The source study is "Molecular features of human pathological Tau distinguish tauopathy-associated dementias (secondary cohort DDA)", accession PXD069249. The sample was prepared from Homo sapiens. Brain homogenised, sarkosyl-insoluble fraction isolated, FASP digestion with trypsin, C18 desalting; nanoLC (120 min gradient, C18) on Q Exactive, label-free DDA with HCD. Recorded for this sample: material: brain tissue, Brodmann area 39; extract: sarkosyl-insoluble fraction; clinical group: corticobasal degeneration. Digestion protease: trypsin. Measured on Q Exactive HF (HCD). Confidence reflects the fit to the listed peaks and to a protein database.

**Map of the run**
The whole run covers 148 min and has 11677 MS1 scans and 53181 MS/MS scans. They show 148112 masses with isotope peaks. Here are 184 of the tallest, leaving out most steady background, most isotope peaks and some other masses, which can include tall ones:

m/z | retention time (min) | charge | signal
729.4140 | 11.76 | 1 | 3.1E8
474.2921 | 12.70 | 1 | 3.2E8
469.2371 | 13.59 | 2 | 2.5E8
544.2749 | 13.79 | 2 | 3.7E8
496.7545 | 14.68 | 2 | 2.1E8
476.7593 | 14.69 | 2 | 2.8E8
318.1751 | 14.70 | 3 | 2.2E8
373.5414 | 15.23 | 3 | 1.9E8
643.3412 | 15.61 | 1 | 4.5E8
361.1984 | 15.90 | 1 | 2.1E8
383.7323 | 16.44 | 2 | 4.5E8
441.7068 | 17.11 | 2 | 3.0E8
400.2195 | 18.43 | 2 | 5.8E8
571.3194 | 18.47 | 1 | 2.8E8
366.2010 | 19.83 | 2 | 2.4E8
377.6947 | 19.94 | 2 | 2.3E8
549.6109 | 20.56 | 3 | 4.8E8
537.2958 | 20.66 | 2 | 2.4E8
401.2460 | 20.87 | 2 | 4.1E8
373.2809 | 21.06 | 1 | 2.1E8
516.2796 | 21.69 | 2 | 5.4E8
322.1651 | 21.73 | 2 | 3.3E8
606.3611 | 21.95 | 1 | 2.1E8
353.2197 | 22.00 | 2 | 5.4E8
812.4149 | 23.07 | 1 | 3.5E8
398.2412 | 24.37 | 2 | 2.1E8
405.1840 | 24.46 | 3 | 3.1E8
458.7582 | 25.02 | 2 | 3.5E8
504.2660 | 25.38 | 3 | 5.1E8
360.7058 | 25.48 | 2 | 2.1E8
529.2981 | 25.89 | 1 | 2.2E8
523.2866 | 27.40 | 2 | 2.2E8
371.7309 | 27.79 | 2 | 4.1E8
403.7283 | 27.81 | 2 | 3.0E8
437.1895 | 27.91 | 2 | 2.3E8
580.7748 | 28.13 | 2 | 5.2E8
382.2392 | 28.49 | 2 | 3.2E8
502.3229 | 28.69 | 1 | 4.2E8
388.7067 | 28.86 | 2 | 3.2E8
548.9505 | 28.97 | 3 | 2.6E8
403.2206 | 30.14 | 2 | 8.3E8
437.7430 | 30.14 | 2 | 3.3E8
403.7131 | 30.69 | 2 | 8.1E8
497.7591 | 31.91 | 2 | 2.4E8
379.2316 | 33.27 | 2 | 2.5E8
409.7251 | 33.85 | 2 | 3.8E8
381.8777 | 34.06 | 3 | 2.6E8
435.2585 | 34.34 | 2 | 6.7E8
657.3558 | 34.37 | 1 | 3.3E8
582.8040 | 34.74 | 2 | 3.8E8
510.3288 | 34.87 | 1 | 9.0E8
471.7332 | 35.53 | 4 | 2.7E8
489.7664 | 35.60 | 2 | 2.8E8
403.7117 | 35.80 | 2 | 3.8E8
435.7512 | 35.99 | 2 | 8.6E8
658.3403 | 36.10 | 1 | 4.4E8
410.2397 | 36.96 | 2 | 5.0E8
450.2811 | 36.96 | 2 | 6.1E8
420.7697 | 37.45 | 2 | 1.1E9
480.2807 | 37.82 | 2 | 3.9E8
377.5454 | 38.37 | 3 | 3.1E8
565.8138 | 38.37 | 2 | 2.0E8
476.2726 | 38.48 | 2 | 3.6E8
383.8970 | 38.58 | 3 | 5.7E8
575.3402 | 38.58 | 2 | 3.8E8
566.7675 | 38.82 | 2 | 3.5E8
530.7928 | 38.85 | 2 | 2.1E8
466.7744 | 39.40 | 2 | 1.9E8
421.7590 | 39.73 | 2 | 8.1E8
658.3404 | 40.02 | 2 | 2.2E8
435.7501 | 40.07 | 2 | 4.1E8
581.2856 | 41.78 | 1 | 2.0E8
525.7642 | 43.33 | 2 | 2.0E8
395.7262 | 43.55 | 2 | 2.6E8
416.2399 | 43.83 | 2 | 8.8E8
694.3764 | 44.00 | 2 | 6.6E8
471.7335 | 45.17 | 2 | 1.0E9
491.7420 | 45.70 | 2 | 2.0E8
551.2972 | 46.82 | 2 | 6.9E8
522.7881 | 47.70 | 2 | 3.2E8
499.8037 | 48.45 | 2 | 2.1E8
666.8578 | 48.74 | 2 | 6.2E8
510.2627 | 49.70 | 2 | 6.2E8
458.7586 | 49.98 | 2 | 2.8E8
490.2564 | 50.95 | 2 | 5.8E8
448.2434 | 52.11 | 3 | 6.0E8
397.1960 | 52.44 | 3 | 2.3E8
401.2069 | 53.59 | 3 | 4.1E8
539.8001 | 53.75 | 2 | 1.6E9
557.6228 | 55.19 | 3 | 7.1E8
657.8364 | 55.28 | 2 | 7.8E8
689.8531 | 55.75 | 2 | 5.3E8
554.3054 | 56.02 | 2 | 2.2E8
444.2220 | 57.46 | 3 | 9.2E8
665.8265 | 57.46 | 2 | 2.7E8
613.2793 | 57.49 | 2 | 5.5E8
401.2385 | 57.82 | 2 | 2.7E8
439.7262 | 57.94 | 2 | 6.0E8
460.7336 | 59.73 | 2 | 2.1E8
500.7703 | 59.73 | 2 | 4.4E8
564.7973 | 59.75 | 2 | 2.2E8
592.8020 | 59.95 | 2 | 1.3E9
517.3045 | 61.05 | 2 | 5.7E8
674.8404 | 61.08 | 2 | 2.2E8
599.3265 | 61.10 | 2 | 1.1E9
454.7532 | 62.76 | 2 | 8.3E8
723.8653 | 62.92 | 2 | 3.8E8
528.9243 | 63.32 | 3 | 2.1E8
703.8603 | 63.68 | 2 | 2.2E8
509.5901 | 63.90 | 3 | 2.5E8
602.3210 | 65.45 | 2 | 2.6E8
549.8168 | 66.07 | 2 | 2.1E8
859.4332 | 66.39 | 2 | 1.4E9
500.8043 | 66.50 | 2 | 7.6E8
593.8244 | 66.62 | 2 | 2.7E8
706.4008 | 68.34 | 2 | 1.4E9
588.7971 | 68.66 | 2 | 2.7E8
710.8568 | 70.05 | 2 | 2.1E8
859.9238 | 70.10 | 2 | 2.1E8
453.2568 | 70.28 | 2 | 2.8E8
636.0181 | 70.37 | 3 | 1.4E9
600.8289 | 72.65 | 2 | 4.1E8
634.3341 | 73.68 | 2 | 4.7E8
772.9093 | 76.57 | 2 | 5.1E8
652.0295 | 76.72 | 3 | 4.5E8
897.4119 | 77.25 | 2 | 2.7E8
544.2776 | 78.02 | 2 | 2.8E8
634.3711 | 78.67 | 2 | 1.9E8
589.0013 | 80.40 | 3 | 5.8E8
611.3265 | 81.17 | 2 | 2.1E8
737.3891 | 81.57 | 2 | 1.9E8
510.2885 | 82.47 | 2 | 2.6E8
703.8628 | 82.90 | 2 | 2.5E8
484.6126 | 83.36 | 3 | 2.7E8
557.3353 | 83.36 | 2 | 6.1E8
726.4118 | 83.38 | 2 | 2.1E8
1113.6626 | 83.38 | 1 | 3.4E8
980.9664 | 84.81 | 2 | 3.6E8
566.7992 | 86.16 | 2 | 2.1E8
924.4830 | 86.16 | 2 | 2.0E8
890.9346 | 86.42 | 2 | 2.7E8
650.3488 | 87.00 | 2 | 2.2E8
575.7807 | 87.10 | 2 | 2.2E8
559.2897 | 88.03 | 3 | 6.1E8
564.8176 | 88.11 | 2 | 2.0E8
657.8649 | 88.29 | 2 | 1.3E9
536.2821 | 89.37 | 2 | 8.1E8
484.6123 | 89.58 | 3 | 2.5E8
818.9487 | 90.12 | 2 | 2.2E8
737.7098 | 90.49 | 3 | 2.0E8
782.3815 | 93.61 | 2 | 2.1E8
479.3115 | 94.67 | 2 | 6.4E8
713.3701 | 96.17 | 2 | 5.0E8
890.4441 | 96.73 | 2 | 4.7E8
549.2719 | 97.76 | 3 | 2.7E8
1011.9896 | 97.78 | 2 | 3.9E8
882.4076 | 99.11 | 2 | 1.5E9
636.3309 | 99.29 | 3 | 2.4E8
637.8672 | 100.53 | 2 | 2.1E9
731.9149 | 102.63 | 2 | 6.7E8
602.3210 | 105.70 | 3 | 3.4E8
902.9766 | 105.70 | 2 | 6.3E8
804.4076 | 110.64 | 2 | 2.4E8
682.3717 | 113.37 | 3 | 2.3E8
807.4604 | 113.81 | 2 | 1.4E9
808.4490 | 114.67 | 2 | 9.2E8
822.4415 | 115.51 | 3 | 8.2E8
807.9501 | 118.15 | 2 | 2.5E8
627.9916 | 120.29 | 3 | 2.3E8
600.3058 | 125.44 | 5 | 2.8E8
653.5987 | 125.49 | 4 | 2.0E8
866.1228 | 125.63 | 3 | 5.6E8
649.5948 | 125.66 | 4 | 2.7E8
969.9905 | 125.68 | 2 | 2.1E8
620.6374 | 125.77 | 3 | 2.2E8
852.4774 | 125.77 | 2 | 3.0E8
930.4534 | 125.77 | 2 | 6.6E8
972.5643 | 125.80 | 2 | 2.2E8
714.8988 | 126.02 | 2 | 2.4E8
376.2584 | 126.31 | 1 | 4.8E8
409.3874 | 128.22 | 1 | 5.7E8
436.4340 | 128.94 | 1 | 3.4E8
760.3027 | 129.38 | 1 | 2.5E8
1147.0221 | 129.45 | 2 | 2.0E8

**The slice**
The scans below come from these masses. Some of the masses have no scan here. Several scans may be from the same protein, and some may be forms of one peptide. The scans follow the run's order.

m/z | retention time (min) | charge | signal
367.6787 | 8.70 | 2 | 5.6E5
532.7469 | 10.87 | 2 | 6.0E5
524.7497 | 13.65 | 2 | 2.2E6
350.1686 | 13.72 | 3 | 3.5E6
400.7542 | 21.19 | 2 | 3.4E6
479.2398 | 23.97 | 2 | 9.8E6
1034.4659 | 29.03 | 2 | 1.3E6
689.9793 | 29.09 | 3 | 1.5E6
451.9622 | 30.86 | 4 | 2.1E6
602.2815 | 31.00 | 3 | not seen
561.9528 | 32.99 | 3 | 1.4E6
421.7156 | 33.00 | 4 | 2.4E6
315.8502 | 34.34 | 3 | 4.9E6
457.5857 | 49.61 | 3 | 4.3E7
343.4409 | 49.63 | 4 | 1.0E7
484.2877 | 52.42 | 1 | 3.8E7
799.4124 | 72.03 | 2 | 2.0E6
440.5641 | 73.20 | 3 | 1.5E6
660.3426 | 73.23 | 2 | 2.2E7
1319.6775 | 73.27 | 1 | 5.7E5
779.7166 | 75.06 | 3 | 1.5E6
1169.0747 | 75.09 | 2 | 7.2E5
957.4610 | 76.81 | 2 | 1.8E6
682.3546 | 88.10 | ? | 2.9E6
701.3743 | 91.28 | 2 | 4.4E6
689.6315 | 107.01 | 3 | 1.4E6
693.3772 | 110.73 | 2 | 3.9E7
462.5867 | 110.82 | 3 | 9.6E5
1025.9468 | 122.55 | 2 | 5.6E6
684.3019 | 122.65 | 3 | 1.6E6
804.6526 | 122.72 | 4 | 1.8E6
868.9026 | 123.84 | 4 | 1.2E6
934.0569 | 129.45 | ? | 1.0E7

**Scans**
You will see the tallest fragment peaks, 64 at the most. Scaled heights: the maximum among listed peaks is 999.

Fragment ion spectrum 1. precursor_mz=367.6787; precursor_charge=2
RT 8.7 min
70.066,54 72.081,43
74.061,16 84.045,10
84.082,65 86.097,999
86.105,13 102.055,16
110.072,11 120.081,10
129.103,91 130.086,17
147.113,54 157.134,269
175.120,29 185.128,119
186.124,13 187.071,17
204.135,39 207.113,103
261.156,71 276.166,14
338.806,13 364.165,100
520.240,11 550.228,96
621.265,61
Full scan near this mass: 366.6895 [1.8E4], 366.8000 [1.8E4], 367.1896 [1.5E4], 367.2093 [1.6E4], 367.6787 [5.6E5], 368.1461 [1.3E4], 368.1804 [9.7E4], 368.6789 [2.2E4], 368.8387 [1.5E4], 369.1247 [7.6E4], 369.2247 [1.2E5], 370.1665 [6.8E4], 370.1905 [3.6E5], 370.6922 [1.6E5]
Best match: LAGECGGK, probability 0.99
Protein: Delta-1-pyrroline-5-carboxylate dehydrogenase, mitochondrial (ALDH4A1, P30038)
Matched peaks: y1 147.113, y2 204.135, y3 261.156, y4 364.165, y6 550.228, y7 621.265, b2 185.128, y1-H2O 129.103, y1-NH3 130.086, y2-H2O 186.124, a2 157.134, int. GE 187.071, E-H2O immonium 84.045, K-NH3 immonium 84.082, L/I immonium 86.097, E immonium 102.055

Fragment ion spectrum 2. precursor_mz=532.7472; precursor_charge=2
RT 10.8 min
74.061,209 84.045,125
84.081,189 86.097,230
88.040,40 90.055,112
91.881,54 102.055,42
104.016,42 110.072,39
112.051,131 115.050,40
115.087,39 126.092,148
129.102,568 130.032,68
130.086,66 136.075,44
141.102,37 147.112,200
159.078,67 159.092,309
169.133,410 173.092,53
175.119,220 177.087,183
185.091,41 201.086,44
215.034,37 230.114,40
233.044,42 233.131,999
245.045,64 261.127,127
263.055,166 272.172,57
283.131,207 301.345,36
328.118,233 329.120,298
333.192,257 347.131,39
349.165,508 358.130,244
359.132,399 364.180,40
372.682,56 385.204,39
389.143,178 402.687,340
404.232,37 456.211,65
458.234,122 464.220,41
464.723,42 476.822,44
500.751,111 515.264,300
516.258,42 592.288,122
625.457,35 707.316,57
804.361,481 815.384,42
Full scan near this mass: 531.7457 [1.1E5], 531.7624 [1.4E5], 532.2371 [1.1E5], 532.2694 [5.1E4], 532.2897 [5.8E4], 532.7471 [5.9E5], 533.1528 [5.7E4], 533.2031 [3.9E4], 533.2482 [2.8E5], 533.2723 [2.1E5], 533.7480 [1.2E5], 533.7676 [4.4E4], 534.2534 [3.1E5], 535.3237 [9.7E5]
Best match: M[Oxidation]LPDKDC[Propionamide]R, probability 0.99
Protein: Cofilin-1 (CFL1, P23528)
Matched peaks: y1 175.119, y2 349.165, y4 592.288, y5 707.316, y6 804.361, y6(2+) 402.687, b2 261.127, a2 233.131, p-CH4SO(2+) 500.751, int. PDKD 456.211, K-NH3 immonium 84.081, L/I immonium 86.097, D immonium 88.040

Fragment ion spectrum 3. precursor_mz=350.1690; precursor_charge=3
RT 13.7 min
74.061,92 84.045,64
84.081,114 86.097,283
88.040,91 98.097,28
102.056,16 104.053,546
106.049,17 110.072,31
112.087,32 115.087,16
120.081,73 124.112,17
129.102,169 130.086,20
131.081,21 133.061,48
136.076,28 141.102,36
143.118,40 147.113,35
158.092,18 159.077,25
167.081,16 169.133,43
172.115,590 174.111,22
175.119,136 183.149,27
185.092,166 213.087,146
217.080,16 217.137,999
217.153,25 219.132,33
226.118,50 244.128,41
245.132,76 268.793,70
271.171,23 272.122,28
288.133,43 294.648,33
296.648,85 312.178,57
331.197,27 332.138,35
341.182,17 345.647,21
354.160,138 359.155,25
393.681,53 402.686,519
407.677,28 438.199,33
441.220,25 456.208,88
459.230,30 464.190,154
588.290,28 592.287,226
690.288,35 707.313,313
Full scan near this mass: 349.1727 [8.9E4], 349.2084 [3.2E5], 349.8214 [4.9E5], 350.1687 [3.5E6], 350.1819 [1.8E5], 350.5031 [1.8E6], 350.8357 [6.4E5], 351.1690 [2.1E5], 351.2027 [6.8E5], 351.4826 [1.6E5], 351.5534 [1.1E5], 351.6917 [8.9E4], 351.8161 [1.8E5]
Against scan 2, this peptide measures about 15.99 Da lighter. Recurring here: scan 2's y1, y4, y5 and y6(2+). Moved by the same mass: scan 2's b2 to 245.132.
Best match: MLPDKDC[Propionamide]R, probability 0.99
Protein: Cofilin-1 (CFL1, P23528)
Matched peaks: y1 175.119, y3 464.190, y4 592.287, y4(2+) 296.648, y5 707.313, y5(2+) 354.160, y6(2+) 402.686, y6(3+) 268.793, y7(2+) 459.230, b2 245.132, y1-NH3 158.092, y2-NH3 332.138, y4-NH3(2+) 288.133, y5-NH3 690.288, y5-NH3(2+) 345.647, y6-H2O(2+) 393.681, a2 217.137, int. PD-CO 185.092, int. PD 213.087, int. DK 244.128, int. PDK 341.182, int. DKD 359.155, int. PDKD 456.208, K-NH3 immonium 84.081, L/I immonium 86.097, D immonium 88.040, M immonium 104.053, R-NH3 immonium 112.087

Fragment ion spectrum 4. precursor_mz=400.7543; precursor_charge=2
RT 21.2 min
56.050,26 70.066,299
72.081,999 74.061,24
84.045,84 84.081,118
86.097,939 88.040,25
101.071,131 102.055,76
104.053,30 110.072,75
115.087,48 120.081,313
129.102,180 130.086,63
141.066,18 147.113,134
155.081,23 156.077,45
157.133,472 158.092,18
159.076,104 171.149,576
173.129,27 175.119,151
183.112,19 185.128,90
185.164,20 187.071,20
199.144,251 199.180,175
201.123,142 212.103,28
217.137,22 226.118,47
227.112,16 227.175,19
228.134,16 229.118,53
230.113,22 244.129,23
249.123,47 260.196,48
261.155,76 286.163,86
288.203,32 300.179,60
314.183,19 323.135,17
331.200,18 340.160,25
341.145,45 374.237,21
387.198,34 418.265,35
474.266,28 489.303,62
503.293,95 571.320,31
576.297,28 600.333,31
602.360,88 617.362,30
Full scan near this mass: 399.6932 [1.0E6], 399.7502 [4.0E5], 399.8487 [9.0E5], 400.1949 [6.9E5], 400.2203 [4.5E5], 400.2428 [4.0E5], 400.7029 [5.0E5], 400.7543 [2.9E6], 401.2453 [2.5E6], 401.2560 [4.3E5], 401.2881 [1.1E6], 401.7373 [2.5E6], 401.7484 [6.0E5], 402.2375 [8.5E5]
Best match: VVRDALK, probability 0.65
Protein: ATP synthase subunit epsilon-like protein, mitochondrial (ATP5F1EP2, Q5VTU8), if the peptide is right
Matched peaks: y1 147.113, y2 260.196, y5 602.360, b2 199.144, y1-H2O 129.102, y1-NH3 130.086, a2 171.149, int. AL-CO 157.133, int. DA-CO 159.076, int. AL 185.128, int. DA 187.071, V immonium 72.081, K-NH3 immonium 84.081, L/I immonium 86.097, D immonium 88.040

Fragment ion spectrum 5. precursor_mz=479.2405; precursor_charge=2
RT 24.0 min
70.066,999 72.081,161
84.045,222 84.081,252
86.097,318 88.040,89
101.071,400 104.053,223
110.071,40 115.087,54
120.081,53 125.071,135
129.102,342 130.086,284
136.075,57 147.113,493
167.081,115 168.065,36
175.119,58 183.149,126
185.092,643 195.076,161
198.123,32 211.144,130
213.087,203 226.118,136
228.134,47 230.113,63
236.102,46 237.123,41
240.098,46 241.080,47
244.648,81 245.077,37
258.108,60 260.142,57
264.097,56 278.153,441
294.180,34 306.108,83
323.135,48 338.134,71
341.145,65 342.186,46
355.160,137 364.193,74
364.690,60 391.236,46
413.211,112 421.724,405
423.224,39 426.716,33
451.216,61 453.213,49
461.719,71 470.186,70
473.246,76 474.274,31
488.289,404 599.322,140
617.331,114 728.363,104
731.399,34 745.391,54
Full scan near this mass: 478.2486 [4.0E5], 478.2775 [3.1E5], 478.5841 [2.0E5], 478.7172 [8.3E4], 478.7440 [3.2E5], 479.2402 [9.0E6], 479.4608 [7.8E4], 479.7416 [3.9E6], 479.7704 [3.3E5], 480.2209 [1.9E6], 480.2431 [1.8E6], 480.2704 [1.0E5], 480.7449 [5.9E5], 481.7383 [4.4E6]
Best match: DPQEPIMK, probability 0.99
Protein: Delta-1-pyrroline-5-carboxylate dehydrogenase, mitochondrial (ALDH4A1, P30038)
Matched peaks: y1 147.113, y2 278.153, y3 391.236, y4 488.289, y4(2+) 244.648, y5 617.331, y6 745.391, y7(2+) 421.724, b2 213.087, b3 341.145, b4 470.186, y1-H2O 129.102, y1-NH3 130.086, y2-H2O 260.142, y5-H2O 599.322, y6-NH3 728.363, y6-H2O(2+) 364.193, y7-NH3(2+) 413.211, b2-H2O 195.076, b3-H2O 323.135, a1 88.040, a2 185.092, int. PI-CO 183.149, int. PQ-CO 198.123, int. PI 211.144, int. PQ 226.118, int. QE-CO 230.113, int. QE-H2O 240.098, int. QE 258.108, int. PIM 342.186, int. PQE 355.160, P immonium 70.066, E-H2O immonium 84.045, K-NH3 immonium 84.081, L/I immonium 86.097, Q immonium 101.071, M immonium 104.053

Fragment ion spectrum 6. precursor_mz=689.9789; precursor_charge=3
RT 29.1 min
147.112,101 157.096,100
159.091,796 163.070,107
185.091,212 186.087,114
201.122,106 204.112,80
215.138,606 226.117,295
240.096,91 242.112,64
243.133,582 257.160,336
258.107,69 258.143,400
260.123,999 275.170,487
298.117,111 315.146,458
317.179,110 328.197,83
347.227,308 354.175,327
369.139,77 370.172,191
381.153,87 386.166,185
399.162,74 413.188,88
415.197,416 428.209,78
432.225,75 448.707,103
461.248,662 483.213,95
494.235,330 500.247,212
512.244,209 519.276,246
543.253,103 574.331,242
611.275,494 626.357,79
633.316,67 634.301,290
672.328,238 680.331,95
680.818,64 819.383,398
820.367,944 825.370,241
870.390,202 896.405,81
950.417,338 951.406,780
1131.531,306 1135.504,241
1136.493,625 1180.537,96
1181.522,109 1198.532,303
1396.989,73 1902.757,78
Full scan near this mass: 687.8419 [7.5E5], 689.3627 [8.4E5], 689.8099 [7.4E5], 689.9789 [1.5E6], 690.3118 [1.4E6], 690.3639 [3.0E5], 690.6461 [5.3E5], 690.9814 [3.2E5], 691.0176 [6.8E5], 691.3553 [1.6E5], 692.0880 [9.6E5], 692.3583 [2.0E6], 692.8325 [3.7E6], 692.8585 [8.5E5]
Best match: SSHSLPSEASSQPQQEQPSG, probability 0.90
Protein: a variant or close relative of Synaptojanin-1 (SYNJ1, O43426)
Matched peaks: y2 163.070, y3 260.123, y8 870.390, b4 399.162, b5 512.244, b8 825.370, b8(2+) 413.188, b9 896.405, b9(2+) 448.707, b12 1198.532, y3-H2O 242.112, y4-H2O 370.172, b4-H2O 381.153, b5-H2O 494.235, b10-H2O(2+) 483.213, int. QPQ 354.175, int. QQE 386.166, int. PQQEQ 611.275

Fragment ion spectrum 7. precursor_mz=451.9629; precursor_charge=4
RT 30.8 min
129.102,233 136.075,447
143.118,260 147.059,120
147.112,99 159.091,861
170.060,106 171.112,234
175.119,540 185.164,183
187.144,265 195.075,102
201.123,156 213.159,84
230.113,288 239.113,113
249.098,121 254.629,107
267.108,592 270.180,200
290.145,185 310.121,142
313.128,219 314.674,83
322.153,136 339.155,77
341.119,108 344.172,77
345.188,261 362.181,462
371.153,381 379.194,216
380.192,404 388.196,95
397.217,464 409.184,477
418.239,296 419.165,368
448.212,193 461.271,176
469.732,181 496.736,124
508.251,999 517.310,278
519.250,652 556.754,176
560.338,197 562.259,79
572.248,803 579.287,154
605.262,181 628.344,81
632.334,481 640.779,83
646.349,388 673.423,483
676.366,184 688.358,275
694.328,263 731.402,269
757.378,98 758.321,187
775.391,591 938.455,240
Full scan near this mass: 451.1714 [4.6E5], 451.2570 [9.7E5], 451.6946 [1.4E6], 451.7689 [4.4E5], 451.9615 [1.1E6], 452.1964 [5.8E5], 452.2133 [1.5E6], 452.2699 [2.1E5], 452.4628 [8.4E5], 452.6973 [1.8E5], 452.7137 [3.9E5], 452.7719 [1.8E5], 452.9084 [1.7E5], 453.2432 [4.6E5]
Best match: HELQANC[Propionamide]YEEVKDR, probability 0.99
Protein: Cofilin-1 (CFL1, P23528)
Matched peaks: y1 175.119, y2 290.145, y3 418.239, y4 517.310, y5 646.349, y6 775.391, y6(2+) 388.196, y7 938.455, y7(2+) 469.732, y8(2+) 556.754, b2 267.108, b3 380.192, b4 508.251, b4(2+) 254.629, b5 579.287, y5-H2O 628.344, y5-H2O(2+) 314.674, y6-H2O 757.378, y6-H2O(2+) 379.194, y9-NH3(2+) 605.262, y10-NH3(2+) 640.779, b2-H2O 249.098, b3-H2O 362.181, b5-NH3 562.259, a2 239.113, Y immonium 136.075

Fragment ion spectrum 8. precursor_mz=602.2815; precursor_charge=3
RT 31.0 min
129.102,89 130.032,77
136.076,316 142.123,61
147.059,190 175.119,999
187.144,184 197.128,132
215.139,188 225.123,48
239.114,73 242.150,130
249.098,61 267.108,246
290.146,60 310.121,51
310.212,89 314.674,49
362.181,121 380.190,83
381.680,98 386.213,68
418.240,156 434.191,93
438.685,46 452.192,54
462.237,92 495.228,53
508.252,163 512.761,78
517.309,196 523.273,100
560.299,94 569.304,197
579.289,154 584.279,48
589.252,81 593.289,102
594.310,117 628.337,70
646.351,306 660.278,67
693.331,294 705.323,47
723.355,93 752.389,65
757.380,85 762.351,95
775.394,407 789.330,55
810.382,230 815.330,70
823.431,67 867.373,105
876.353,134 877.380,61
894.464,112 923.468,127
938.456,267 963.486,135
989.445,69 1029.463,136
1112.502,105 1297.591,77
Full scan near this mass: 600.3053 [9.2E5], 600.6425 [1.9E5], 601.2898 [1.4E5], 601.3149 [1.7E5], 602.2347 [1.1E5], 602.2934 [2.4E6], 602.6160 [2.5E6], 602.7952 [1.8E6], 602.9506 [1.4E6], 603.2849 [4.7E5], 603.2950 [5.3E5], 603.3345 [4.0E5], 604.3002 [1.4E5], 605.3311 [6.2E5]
The same neutral mass as scan 7, at another charge and at about the same time. Shared peaks include that scan's b5, y1, y2, y3, y4, y5, y6 and y7.
Best match: HELQANC[Propionamide]YEEVKDR, probability 0.99
Protein: Cofilin-1 (CFL1, P23528)
Matched peaks: y1 175.119, y2 290.146, y3 418.240, y4 517.309, y5 646.351, y6 775.394, y7 938.456, y8 1112.502, y10 1297.591, b2 267.108, b3 380.190, b4 508.252, b5 579.289, b6 693.331, b7 867.373, b7(2+) 434.191, y5-H2O 628.337, y5-H2O(2+) 314.674, y6-H2O 757.380, b2-H2O 249.098, b3-H2O 362.181, a2 239.114, int. LQ 242.150, Y immonium 136.076

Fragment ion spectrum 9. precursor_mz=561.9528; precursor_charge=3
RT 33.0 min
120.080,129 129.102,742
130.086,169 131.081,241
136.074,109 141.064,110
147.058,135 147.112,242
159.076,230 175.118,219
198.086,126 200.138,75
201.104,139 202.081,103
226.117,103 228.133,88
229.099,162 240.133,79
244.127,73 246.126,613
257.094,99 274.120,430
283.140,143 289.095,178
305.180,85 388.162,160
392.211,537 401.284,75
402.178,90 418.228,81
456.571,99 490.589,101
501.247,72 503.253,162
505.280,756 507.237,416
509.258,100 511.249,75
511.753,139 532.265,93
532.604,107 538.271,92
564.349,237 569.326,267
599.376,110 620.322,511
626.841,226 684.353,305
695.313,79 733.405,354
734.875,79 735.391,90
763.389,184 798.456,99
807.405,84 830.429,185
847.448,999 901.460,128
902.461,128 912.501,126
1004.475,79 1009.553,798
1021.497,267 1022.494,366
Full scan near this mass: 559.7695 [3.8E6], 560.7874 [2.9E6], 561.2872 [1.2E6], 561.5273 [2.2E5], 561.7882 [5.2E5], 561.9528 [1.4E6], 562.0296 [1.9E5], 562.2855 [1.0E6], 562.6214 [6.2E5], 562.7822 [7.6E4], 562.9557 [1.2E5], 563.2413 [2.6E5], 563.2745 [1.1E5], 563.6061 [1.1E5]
Best match: ASGTN[Deamidated]DKPGGPHYILR, probability 0.99
Protein: Delta-1-pyrroline-5-carboxylate dehydrogenase, mitochondrial (ALDH4A1, P30038)
Matched peaks: y1 175.118, y3 401.284, y4 564.349, y6 798.456, y8 912.501, y9 1009.553, y9(2+) 505.280, y10(2+) 569.326, y11(2+) 626.841, y12(2+) 684.353, y13(2+) 734.875, y14(2+) 763.389, y14(3+) 509.258, y15(3+) 538.271, b2 159.076, b2-H2O 141.064, b3-H2O 198.086, a2 131.081, Y immonium 136.074

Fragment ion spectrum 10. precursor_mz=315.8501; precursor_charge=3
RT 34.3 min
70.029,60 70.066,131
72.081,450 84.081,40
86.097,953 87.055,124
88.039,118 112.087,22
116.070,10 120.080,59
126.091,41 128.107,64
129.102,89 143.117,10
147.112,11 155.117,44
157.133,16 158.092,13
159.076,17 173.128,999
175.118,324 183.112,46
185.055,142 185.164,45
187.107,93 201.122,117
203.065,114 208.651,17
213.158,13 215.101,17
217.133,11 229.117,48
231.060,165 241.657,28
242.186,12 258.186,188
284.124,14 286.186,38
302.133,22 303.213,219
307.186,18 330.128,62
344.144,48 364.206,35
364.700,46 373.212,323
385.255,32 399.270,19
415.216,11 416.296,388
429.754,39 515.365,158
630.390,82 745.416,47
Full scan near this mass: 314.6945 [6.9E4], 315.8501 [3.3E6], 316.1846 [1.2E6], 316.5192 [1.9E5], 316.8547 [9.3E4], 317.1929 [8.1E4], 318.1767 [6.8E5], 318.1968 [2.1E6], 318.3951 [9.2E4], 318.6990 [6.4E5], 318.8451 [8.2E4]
Best match: SLDDVIKR, probability 0.99
Protein: Aldehyde dehydrogenase 1A1 (ALDH1A1, P00352)
Matched peaks: y1 175.118, y2 303.213, y3 416.296, y3(2+) 208.651, y4 515.365, y4(2+) 258.186, y5 630.390, y6 745.416, y6(2+) 373.212, y7(2+) 429.754, b2 201.122, y1-NH3 158.092, y2-NH3 286.186, y3-NH3 399.270, y5-NH3(2+) 307.186, y6-H2O(2+) 364.206, y6-NH3(2+) 364.700, b2-H2O 183.112, a2 173.128, int. VI-CO 185.164, int. DV-CO 187.107, int. DD-CO 203.065, int. VI 213.158, int. DV 215.101, int. LD 229.117, int. DD 231.060, int. IK 242.186, int. DDV 330.128, int. LDD 344.144, V immonium 72.081, K-NH3 immonium 84.081, L/I immonium 86.097, D immonium 88.039, R-NH3 immonium 112.087

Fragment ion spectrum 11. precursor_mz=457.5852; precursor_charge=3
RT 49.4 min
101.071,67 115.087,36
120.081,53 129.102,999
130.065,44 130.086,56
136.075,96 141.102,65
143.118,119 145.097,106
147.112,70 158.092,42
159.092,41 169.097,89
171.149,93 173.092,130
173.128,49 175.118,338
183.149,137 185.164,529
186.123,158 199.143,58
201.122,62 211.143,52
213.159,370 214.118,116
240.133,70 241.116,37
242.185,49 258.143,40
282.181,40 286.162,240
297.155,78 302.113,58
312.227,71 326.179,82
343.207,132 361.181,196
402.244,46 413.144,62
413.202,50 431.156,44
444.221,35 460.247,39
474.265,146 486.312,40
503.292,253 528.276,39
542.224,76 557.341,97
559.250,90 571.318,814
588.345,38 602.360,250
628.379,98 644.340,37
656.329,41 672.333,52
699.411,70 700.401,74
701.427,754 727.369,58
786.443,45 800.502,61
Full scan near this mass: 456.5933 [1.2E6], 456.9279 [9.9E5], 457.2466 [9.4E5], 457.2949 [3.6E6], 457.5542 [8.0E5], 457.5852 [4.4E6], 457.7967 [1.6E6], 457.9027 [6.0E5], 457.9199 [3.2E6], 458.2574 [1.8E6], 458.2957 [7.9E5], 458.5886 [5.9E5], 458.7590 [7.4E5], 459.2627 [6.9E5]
Best match: KEWDLKPIADR, probability 0.99
Protein: Delta-1-pyrroline-5-carboxylate dehydrogenase, mitochondrial (ALDH4A1, P30038)
Matched peaks: y1 175.118, y3 361.181, y4 474.265, y5 571.318, y5(2+) 286.162, y6 699.411, b2 258.143, b3 444.221, b4 559.250, b5 672.333, y1-NH3 158.092, b2-H2O 240.133, b2-NH3 241.116, b4-NH3 542.224, a5 644.340, int. PIA 282.181, int. EWD-H2O 413.144, int. EWD 431.156, W immonium 159.092

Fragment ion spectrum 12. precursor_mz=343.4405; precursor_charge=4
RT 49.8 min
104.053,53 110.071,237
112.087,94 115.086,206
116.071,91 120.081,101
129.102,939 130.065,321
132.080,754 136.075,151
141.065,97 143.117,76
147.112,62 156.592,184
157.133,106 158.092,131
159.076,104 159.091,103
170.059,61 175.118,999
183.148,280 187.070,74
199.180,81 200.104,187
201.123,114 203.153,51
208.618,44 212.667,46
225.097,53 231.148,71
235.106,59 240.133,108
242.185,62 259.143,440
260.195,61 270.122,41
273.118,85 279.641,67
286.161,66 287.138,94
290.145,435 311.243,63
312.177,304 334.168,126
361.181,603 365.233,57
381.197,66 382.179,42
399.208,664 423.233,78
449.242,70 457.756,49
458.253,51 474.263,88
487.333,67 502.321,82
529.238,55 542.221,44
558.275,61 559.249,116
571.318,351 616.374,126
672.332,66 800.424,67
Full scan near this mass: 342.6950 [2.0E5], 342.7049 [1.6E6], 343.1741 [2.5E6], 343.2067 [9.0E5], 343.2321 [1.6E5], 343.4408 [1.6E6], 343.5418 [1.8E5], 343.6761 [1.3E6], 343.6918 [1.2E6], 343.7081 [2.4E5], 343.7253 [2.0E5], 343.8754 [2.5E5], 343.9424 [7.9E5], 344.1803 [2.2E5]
The same neutral mass as scan 11, at another charge and at about the same time. Shared peaks include that scan's b4, b5, y1, y3, y4, y5 and y5(2+).
Best match: KEWDLKPIADR, probability 0.99
Protein: Delta-1-pyrroline-5-carboxylate dehydrogenase, mitochondrial (ALDH4A1, P30038)
Matched peaks: y1 175.118, y2 290.145, y3 361.181, y4 474.263, y5 571.318, y5(2+) 286.161, b4 559.249, b5 672.332, b6 800.424, b7(2+) 449.242, y1-NH3 158.092, y2-NH3 273.118, b2-H2O 240.133, b4-NH3 542.221, R-NH3 immonium 112.087, W immonium 159.091

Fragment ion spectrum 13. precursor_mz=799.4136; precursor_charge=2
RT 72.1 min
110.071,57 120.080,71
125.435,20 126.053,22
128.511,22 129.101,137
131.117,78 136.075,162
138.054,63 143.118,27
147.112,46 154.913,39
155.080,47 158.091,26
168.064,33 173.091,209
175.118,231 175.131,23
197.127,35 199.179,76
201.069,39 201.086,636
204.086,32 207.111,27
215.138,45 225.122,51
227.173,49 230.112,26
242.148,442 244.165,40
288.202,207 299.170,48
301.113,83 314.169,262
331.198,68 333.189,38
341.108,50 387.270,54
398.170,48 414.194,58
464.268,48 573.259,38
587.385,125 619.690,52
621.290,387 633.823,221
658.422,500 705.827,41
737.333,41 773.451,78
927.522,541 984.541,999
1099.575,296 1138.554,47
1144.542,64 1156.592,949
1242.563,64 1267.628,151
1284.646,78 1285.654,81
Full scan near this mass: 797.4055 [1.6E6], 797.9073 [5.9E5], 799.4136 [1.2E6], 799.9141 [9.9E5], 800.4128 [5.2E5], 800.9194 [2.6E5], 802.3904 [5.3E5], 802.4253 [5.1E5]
Best match: AELQGDGPGDASLVLR, probability 0.99
Protein: Hyaluronan and proteoglycan link protein 4 (HAPLN4, Q86UW8)
Matched peaks: y1 175.118, y2 288.202, y3 387.270, y5 587.385, y6 658.422, y7 773.451, y9 927.522, y9(2+) 464.268, y10 984.541, y11 1099.575, y12 1156.592, y13 1284.646, b2 201.086, b3 314.169, y1-NH3 158.091, y13-NH3 1267.628, y13-H2O(2+) 633.823, a2 173.091, int. GP 155.080, int. LQ 242.148, int. LQG 299.170, int. QGD 301.113, int. LQGD 414.194, y13+i 1285.654

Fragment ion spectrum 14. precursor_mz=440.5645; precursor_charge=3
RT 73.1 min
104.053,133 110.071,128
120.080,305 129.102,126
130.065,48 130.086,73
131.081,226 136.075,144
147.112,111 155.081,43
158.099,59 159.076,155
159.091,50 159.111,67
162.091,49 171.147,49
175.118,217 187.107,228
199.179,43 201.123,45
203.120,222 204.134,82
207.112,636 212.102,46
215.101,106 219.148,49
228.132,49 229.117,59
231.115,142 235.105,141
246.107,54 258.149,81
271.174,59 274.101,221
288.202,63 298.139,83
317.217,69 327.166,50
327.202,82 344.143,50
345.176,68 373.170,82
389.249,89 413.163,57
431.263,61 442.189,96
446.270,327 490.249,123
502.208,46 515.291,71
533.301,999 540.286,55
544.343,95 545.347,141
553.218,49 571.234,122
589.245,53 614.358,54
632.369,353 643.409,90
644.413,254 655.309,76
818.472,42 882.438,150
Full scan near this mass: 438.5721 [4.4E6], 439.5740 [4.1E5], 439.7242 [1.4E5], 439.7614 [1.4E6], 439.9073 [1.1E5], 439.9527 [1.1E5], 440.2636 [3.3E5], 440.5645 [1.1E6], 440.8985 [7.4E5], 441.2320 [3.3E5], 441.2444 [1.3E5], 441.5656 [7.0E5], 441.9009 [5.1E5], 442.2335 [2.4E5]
Best match: SADVESVVSGTLR, probability 0.99
Protein: Delta-1-pyrroline-5-carboxylate dehydrogenase, mitochondrial (ALDH4A1, P30038)
Matched peaks: y1 175.118, y2 288.202, y3 389.249, y4 446.270, y5 533.301, y6 632.369, y8 818.472, b2 159.076, b3 274.101, b4 373.170, b5 502.208, b6 589.245, y2-NH3 271.174, y5-H2O 515.291, y5-H2O(2+) 258.149, y6-H2O 614.358, b6-H2O 571.234, a2 131.081, a3 246.107, a4 345.176, int. SV-CO 159.111, int. SV 187.107, int. VE-CO 201.123, int. DV 215.101, int. VE 229.117, int. DVE 344.143

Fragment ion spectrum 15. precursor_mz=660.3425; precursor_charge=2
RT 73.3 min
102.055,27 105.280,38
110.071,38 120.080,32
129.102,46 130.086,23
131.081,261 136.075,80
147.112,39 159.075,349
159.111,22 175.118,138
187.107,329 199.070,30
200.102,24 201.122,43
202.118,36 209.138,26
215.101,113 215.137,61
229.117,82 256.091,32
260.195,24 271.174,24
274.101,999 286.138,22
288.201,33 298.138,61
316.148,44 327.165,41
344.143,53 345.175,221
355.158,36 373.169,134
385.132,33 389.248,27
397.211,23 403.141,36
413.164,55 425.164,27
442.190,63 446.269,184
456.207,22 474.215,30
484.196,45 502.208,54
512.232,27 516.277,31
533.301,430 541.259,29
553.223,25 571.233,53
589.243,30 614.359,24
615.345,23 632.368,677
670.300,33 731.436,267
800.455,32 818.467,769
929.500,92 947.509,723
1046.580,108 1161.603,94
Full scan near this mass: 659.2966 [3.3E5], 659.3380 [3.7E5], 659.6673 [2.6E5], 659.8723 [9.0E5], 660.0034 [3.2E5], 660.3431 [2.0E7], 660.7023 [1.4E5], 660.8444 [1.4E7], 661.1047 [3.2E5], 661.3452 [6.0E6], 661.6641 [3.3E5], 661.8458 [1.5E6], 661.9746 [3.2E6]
The same neutral mass as scan 14, at another charge and at about the same time. The peaks in common include that scan's b6, y1, y2, y3, y4, y5, y6 and y8.
Best match: SADVESVVSGTLR, probability 0.99
Protein: Delta-1-pyrroline-5-carboxylate dehydrogenase, mitochondrial (ALDH4A1, P30038)
Matched peaks: y1 175.118, y2 288.201, y3 389.248, y4 446.269, y5 533.301, y6 632.368, y7 731.436, y8 818.467, y9 947.509, y10 1046.580, y11 1161.603, b2 159.075, b3 274.101, b4 373.169, b5 502.208, b6 589.243, y2-NH3 271.174, y5-NH3 516.277, y6-H2O 614.359, y6-NH3 615.345, y8-H2O 800.455, y9-H2O 929.500, b3-H2O 256.091, b4-H2O 355.158, b5-H2O 484.196, b6-H2O 571.233, b7-H2O 670.300, a2 131.081, a4 345.175, a5 474.215, int. SV-CO 159.111, int. SV 187.107, int. VE-CO 201.122, int. DV 215.101, int. TL 215.137, int. VE 229.117, int. ADV 286.138, int. VES-H2O 298.138, int. VES 316.148, int. DVE 344.143, E immonium 102.055

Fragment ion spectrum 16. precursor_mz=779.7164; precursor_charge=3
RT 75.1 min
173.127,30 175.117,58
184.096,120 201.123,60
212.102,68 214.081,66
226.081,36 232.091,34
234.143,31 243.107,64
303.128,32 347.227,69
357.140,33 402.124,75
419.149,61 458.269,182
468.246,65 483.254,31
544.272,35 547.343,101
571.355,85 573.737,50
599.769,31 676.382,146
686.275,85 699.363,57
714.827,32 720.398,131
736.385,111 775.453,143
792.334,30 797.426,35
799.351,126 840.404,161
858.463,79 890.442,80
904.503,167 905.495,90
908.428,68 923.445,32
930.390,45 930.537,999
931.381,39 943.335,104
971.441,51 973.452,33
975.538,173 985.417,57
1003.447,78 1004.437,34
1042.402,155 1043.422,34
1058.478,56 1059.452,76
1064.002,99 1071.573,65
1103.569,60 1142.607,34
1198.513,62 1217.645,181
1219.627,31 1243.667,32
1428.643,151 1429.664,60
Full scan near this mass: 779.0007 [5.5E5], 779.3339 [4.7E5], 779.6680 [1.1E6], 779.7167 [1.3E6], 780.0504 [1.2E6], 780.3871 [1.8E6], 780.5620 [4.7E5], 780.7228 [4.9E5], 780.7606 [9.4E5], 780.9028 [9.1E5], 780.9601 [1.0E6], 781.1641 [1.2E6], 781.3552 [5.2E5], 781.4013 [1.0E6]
Best match: SSGASSESVQTVNQAEVESLTVK, probability 0.90
Protein: Oxidation resistance protein 1 (OXR1, Q8N573)
Matched peaks: y3 347.227, y5 547.343, y6 676.382, y7 775.453, y8 904.503, y9 975.538, y11 1217.645, b3 232.091, b4 303.128, b9 792.334, b3-H2O 214.081, b11-H2O 1003.447
Probably co-isolated: ASSHSTDLMEAM[Oxidation]AM[Oxidation]GSVEASYK, 3+, precursor 779.00. Ions: y4 468.246, b7 686.275, b8 799.351, y8 840.404, b9 930.390, y10 1058.478

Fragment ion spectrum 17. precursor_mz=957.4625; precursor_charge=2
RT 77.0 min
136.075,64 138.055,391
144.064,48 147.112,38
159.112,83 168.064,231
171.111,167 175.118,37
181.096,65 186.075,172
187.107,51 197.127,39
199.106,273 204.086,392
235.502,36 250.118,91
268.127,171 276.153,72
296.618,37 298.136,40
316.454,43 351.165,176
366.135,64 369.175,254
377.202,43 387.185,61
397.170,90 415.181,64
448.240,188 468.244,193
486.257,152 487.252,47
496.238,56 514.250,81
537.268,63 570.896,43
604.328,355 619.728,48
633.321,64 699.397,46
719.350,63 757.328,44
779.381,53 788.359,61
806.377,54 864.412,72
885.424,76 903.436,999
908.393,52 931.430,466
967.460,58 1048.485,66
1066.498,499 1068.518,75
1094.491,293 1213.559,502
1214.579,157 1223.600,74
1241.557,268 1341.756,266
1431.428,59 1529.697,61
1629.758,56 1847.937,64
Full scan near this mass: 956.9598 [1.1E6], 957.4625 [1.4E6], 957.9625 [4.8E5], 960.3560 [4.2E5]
Best match: unassigned

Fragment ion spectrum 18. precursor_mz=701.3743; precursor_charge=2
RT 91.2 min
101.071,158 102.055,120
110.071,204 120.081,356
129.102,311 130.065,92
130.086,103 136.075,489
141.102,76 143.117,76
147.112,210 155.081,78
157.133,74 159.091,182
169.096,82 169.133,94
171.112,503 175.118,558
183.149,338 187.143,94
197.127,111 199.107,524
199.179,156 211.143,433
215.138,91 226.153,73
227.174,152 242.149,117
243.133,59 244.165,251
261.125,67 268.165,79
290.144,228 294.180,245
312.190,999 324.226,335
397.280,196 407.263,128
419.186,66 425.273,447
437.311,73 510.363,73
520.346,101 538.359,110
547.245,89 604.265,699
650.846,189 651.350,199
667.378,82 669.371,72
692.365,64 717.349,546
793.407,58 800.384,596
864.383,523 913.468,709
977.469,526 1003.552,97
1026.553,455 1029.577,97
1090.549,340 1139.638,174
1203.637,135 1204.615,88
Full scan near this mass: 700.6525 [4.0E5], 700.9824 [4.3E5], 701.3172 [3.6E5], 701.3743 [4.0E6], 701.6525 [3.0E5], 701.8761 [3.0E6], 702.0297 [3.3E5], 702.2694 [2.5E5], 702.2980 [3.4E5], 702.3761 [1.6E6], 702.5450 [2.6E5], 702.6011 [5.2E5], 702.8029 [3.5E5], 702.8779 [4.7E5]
Best match: TPLLLM[Oxidation]LGQEDR, probability 0.99
Protein: Acylamino-acid-releasing enzyme (APEH, P13798)
Matched peaks: y1 175.118, y2 290.144, y3 419.186, y4 547.245, y5 604.265, y6 717.349, y7 864.383, y8 977.469, y9 1090.549, y10 1203.637, y11(2+) 650.846, b2 199.107, b3 312.190, b4 425.273, b5 538.359, y7-CH4SO 800.384, y8-CH4SO 913.468, y9-CH4SO 1026.553, y10-CH4SO 1139.638, b3-H2O 294.180, b4-H2O 407.263, b5-H2O 520.346, b6-H2O 667.378, a2 171.112, a4 397.280, a5 510.363, p-CH4SO(2+) 669.371, p-H2O(2+) 692.365, int. PL-CO 183.149, int. LL-CO 199.179, int. PL 211.143, int. LL 227.174, int. LM[Oxidation] 261.125, int. PLL 324.226, int. PLLL 437.311, Q immonium 101.071, E immonium 102.055, y11(2+)+i 651.350

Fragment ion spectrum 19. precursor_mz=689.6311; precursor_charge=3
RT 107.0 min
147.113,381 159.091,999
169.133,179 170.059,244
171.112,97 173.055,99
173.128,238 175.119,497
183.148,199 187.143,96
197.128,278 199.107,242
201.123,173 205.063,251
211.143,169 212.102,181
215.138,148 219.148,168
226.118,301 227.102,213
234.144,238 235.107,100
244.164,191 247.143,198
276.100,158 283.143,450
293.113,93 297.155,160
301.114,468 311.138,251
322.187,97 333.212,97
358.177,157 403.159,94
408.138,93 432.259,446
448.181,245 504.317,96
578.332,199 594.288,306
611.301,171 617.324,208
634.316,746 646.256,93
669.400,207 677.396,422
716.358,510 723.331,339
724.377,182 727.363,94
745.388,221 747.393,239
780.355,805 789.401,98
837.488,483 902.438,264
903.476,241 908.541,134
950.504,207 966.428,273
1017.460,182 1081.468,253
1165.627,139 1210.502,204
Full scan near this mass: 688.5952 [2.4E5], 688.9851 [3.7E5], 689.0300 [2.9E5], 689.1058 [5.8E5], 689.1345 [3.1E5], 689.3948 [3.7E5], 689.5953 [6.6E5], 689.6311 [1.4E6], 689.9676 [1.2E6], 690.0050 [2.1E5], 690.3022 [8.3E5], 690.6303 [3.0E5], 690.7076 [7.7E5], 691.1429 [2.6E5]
Best match: GDQFVFYEDWGENM[Oxidation]VSK, probability 0.99
Protein: Acylamino-acid-releasing enzyme (APEH, P13798)
Matched peaks: y1 147.113, y2 234.144, y3 333.212, y5 594.288, y6 723.331, y7 780.355, y8 966.428, y9 1081.468, y10 1210.502, b2 173.055, b3 301.114, b4 448.181, y7-CH4SO 716.358, y8-CH4SO 902.438, y9-CH4SO 1017.460, int. YED 408.138, W immonium 159.091

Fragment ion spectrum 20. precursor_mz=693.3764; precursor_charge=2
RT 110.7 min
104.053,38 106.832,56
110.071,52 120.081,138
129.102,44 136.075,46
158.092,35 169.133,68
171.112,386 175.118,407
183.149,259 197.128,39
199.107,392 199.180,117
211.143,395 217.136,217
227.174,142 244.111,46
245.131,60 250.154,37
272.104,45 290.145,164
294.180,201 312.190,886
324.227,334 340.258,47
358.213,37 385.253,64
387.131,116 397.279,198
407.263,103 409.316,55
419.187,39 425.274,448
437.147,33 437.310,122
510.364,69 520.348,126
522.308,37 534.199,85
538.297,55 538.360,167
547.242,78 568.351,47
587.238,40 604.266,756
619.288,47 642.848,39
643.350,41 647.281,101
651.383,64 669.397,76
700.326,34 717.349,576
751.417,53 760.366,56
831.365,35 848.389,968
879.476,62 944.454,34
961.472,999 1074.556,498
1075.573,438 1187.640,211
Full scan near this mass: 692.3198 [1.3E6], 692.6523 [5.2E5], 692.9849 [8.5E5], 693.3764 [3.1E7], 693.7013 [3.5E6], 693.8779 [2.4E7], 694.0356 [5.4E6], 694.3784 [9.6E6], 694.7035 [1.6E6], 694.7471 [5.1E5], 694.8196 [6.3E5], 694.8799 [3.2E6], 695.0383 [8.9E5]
Against scan 18, the neutral mass is about 16.00 Da lighter. The peaks in common include scan 18's b4, b5, y1, y2, y3, y4, y5 and y6. Moved by the same mass, divided by the ion's charge: scan 18's y7 to 848.389, y8 to 961.472, y9 to 1074.556, y10 to 1187.640, y11(2+) to 642.848.
Best match: TPLLLMLGQEDR, probability 0.99
Protein: Acylamino-acid-releasing enzyme (APEH, P13798)
Matched peaks: y1 175.118, y2 290.145, y3 419.187, y4 547.242, y5 604.266, y6 717.349, y7 848.389, y8 961.472, y9 1074.556, y10 1187.640, y11(2+) 642.848, b2 199.107, b3 312.190, b4 425.274, b5 538.360, b6 669.397, y1-NH3 158.092, y5-NH3 587.238, y6-NH3 700.326, y7-NH3 831.365, y8-NH3 944.454, b3-H2O 294.180, b4-H2O 407.263, b5-H2O 520.348, b6-H2O 651.383, a2 171.112, a4 397.279, a5 510.364, int. PL-CO 183.149, int. LL-CO 199.180, int. PL 211.143, int. LM-CO 217.136, int. LL 227.174, int. LM 245.131, int. PLL 324.227, int. LLL 340.258, int. LLM 358.213, int. PLLL 437.310, int. PLLLM 568.351, M immonium 104.053, y11(2+)+i 643.350

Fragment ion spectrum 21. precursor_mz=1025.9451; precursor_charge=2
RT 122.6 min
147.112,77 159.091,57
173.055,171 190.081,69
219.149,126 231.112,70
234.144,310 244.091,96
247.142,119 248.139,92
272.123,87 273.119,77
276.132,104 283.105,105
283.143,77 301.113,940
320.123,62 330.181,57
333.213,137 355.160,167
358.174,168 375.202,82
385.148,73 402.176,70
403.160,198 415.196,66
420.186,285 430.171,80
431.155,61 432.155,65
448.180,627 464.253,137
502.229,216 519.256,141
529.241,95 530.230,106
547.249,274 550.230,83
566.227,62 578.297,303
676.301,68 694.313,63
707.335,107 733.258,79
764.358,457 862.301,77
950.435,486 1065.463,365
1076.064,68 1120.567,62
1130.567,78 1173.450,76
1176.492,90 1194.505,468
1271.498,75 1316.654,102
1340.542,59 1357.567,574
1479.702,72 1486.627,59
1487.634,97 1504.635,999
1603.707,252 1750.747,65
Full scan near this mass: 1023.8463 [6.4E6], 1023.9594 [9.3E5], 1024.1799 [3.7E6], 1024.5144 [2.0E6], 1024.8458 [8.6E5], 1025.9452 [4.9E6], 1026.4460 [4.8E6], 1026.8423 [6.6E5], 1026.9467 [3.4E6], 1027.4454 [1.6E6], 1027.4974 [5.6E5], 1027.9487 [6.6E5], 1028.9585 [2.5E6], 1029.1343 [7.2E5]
Against scan 19, this peptide measures about 16.00 Da lighter. Shared peaks include scan 19's b2, b3, b4, y1, y2 and y3. Shifted by that mass: that scan's y5 to 578.297, y6 to 707.335, y7 to 764.358, y8 to 950.435, y9 to 1065.463.
Best match: GDQFVFYEDWGENMVSK, probability 0.99
Protein: Acylamino-acid-releasing enzyme (APEH, P13798)
Matched peaks: y1 147.112, y2 234.144, y3 333.213, y4 464.253, y5 578.297, y6 707.335, y7 764.358, y8 950.435, y9 1065.463, y10 1194.505, y11 1357.567, y12 1504.635, y13 1603.707, b2 173.055, b3 301.113, b4 448.180, b5 547.249, b6 694.313, y10-H2O 1176.492, y11-NH3 1340.542, y12-H2O 1486.627, b3-H2O 283.105, b4-H2O 430.171, b4-NH3 431.155, b5-H2O 529.241, b6-H2O 676.301, a3 273.119, a4 420.186, a5 519.256, int. FV-CO 219.149, int. DQ 244.091, int. FV 247.142, int. QF-CO 248.139, int. QF 276.132, int. QFV 375.202, int. GENM 432.155, W immonium 159.091, y12-H2O+i 1487.634

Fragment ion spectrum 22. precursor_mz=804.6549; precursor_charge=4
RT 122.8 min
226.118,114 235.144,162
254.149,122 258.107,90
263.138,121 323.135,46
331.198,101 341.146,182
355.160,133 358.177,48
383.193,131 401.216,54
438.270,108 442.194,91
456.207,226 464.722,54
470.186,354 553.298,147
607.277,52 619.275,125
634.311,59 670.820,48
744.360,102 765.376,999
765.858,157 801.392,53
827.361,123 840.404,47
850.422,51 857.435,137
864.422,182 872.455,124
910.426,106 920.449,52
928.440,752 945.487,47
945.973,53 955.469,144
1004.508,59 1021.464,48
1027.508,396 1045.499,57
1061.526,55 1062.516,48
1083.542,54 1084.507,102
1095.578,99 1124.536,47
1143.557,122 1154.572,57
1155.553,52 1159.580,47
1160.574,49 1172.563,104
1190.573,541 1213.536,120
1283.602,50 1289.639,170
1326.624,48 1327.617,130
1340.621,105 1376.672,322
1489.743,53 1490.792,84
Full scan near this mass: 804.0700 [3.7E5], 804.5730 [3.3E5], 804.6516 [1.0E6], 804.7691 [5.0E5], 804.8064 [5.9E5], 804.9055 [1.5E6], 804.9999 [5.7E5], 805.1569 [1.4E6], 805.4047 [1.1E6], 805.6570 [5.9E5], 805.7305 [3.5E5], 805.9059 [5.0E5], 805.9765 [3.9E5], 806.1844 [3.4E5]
Best match: DPQEPIM[Oxidation]KEEIFGPVLSVYVYPDDKYK, probability 0.99
Protein: Delta-1-pyrroline-5-carboxylate dehydrogenase, mitochondrial (ALDH4A1, P30038)
Matched peaks: y3 438.270, y4 553.298, y6 765.376, y6(2+) 383.193, y7 928.440, y7(2+) 464.722, y8 1027.508, y9 1190.573, y10 1289.639, y11 1376.672, y12 1489.743, y16(2+) 945.487, b3 341.146, b4 470.186, b7 827.361, b9 1084.507, b10 1213.536, b10(2+) 607.277, b11 1326.624, b13(2+) 765.858, y7-H2O 910.426, y7-NH3(2+) 456.207, y9-H2O 1172.563, b3-H2O 323.135, b18-H2O(2+) 1004.508, a4 442.194, int. PQ 226.118, int. VY-CO 235.144, int. GPV 254.149, int. QE 258.107, int. VY 263.138, int. PQE 355.160, int. PIM[Oxidation] 358.177, int. FGPV 401.216, int. PDDKY 619.275, int. PIM[Oxidation]KEE 744.360

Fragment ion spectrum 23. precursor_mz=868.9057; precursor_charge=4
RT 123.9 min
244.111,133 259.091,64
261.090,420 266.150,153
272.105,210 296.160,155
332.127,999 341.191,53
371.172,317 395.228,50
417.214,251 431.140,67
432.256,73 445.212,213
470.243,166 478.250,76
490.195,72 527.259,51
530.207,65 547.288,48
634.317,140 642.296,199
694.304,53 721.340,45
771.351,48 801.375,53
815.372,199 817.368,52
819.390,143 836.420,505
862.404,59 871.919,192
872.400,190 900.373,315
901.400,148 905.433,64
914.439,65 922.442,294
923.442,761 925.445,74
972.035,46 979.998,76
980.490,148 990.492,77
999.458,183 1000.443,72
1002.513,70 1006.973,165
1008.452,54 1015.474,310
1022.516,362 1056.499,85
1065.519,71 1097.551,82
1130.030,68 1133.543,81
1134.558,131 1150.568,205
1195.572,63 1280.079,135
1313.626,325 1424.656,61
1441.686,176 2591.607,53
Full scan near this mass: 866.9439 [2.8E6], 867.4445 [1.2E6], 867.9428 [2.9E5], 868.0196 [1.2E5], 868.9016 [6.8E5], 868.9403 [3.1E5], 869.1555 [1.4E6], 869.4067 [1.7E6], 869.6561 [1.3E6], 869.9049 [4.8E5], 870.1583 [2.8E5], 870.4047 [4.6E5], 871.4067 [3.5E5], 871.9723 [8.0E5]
Best match: MEAIPC[Propionamide]VVGDEEVWTSDVQYQVSPFNHGHK, probability 0.99
Protein: Delta-1-pyrroline-5-carboxylate dehydrogenase, mitochondrial (ALDH4A1, P30038)
Matched peaks: y3 341.191, y4 478.250, y7 836.420, y8 923.442, y9 1022.516, y10 1150.568, y11 1313.626, y12 1441.686, y12(2+) 721.340, y15(2+) 871.919, y16(2+) 922.442, y17(2+) 1015.474, y22(2+) 1280.079, b2 261.090, b3 332.127, b4 445.212, b7 815.372, b8 914.439, y7-NH3 819.390, y8-H2O 905.433, y10-NH3 1133.543, y12-NH3 1424.656, y17-NH3(2+) 1006.973, y18-NH3(2+) 1056.499, a4 417.214, int. PC[Propionamide]-CO 244.111, int. EE 259.091, int. PC[Propionamide] 272.105, int. PC[Propionamide]V 371.172, int. GDEE 431.140, int. PC[Propionamide]VV 470.243, int. WTSD 490.195, int. PC[Propionamide]VVG 527.259

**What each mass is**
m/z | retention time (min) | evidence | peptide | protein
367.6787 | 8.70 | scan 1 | LAGECGGK | ALDH4A1
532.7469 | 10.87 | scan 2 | M[Oxidation]LPDKDC[Propionamide]R | CFL1
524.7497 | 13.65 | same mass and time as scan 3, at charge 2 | MLPDKDC[Propionamide]R | CFL1
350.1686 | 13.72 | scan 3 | MLPDKDC[Propionamide]R | CFL1
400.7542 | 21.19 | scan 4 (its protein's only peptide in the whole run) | VVRDALK (uncertain) | ATP5F1EP2, if the peptide is right (rests on one peptide)
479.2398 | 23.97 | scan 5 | DPQEPIMK | ALDH4A1
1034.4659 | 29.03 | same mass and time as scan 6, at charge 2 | SSHSLPSEASSQPQQEQPSG | a variant or close relative of SYNJ1
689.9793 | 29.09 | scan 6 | SSHSLPSEASSQPQQEQPSG | a variant or close relative of SYNJ1
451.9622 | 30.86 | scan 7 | HELQANC[Propionamide]YEEVKDR | CFL1
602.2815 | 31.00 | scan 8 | HELQANC[Propionamide]YEEVKDR | CFL1
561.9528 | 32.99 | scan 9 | ASGTN[Deamidated]DKPGGPHYILR | ALDH4A1
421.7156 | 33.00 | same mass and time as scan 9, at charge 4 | ASGTN[Deamidated]DKPGGPHYILR | ALDH4A1
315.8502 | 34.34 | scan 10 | SLDDVIKR | ALDH1A1
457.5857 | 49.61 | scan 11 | KEWDLKPIADR | ALDH4A1
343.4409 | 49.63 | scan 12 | KEWDLKPIADR | ALDH4A1
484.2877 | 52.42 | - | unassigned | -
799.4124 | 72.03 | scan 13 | AELQGDGPGDASLVLR | HAPLN4
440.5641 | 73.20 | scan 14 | SADVESVVSGTLR | ALDH4A1
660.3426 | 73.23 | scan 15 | SADVESVVSGTLR | ALDH4A1
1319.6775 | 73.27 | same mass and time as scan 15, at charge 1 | SADVESVVSGTLR | ALDH4A1
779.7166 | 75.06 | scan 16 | SSGASSESVQTVNQAEVESLTVK | OXR1
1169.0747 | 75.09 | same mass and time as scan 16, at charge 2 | SSGASSESVQTVNQAEVESLTVK | OXR1
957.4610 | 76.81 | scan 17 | unassigned | -
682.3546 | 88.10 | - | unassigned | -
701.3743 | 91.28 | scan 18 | TPLLLM[Oxidation]LGQEDR | APEH
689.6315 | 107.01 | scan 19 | GDQFVFYEDWGENM[Oxidation]VSK | APEH
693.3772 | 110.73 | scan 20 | TPLLLMLGQEDR | APEH
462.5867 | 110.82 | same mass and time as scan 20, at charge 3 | TPLLLMLGQEDR | APEH
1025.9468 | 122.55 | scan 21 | GDQFVFYEDWGENMVSK | APEH
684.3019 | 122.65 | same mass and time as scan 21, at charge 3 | GDQFVFYEDWGENMVSK | APEH
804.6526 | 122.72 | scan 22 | DPQEPIM[Oxidation]KEEIFGPVLSVYVYPDDKYK | ALDH4A1
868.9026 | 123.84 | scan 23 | MEAIPC[Propionamide]VVGDEEVWTSDVQYQVSPFNHGHK | ALDH4A1
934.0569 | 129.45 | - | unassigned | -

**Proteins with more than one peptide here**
- Scans 1, 5, 9, 11, 12, 14, 15, 22 and 23: 7 peptides of Delta-1-pyrroline-5-carboxylate dehydrogenase, mitochondrial (ALDH4A1, P30038). These scans cover residues 61-90, 114-124, 311-318, 326-338, 438-464 and 525-540 of its 563 residues.
- Scans 2, 3, 7 and 8: 2 peptides of Cofilin-1 (CFL1, P23528). These scans cover residues 74-81 and 133-146 of its 166 residues.
- Scans 18, 19, 20 and 21: 2 peptides of Acylamino-acid-releasing enzyme (APEH, P13798). These scans cover residues 203-219 and 665-676 of its 732 residues.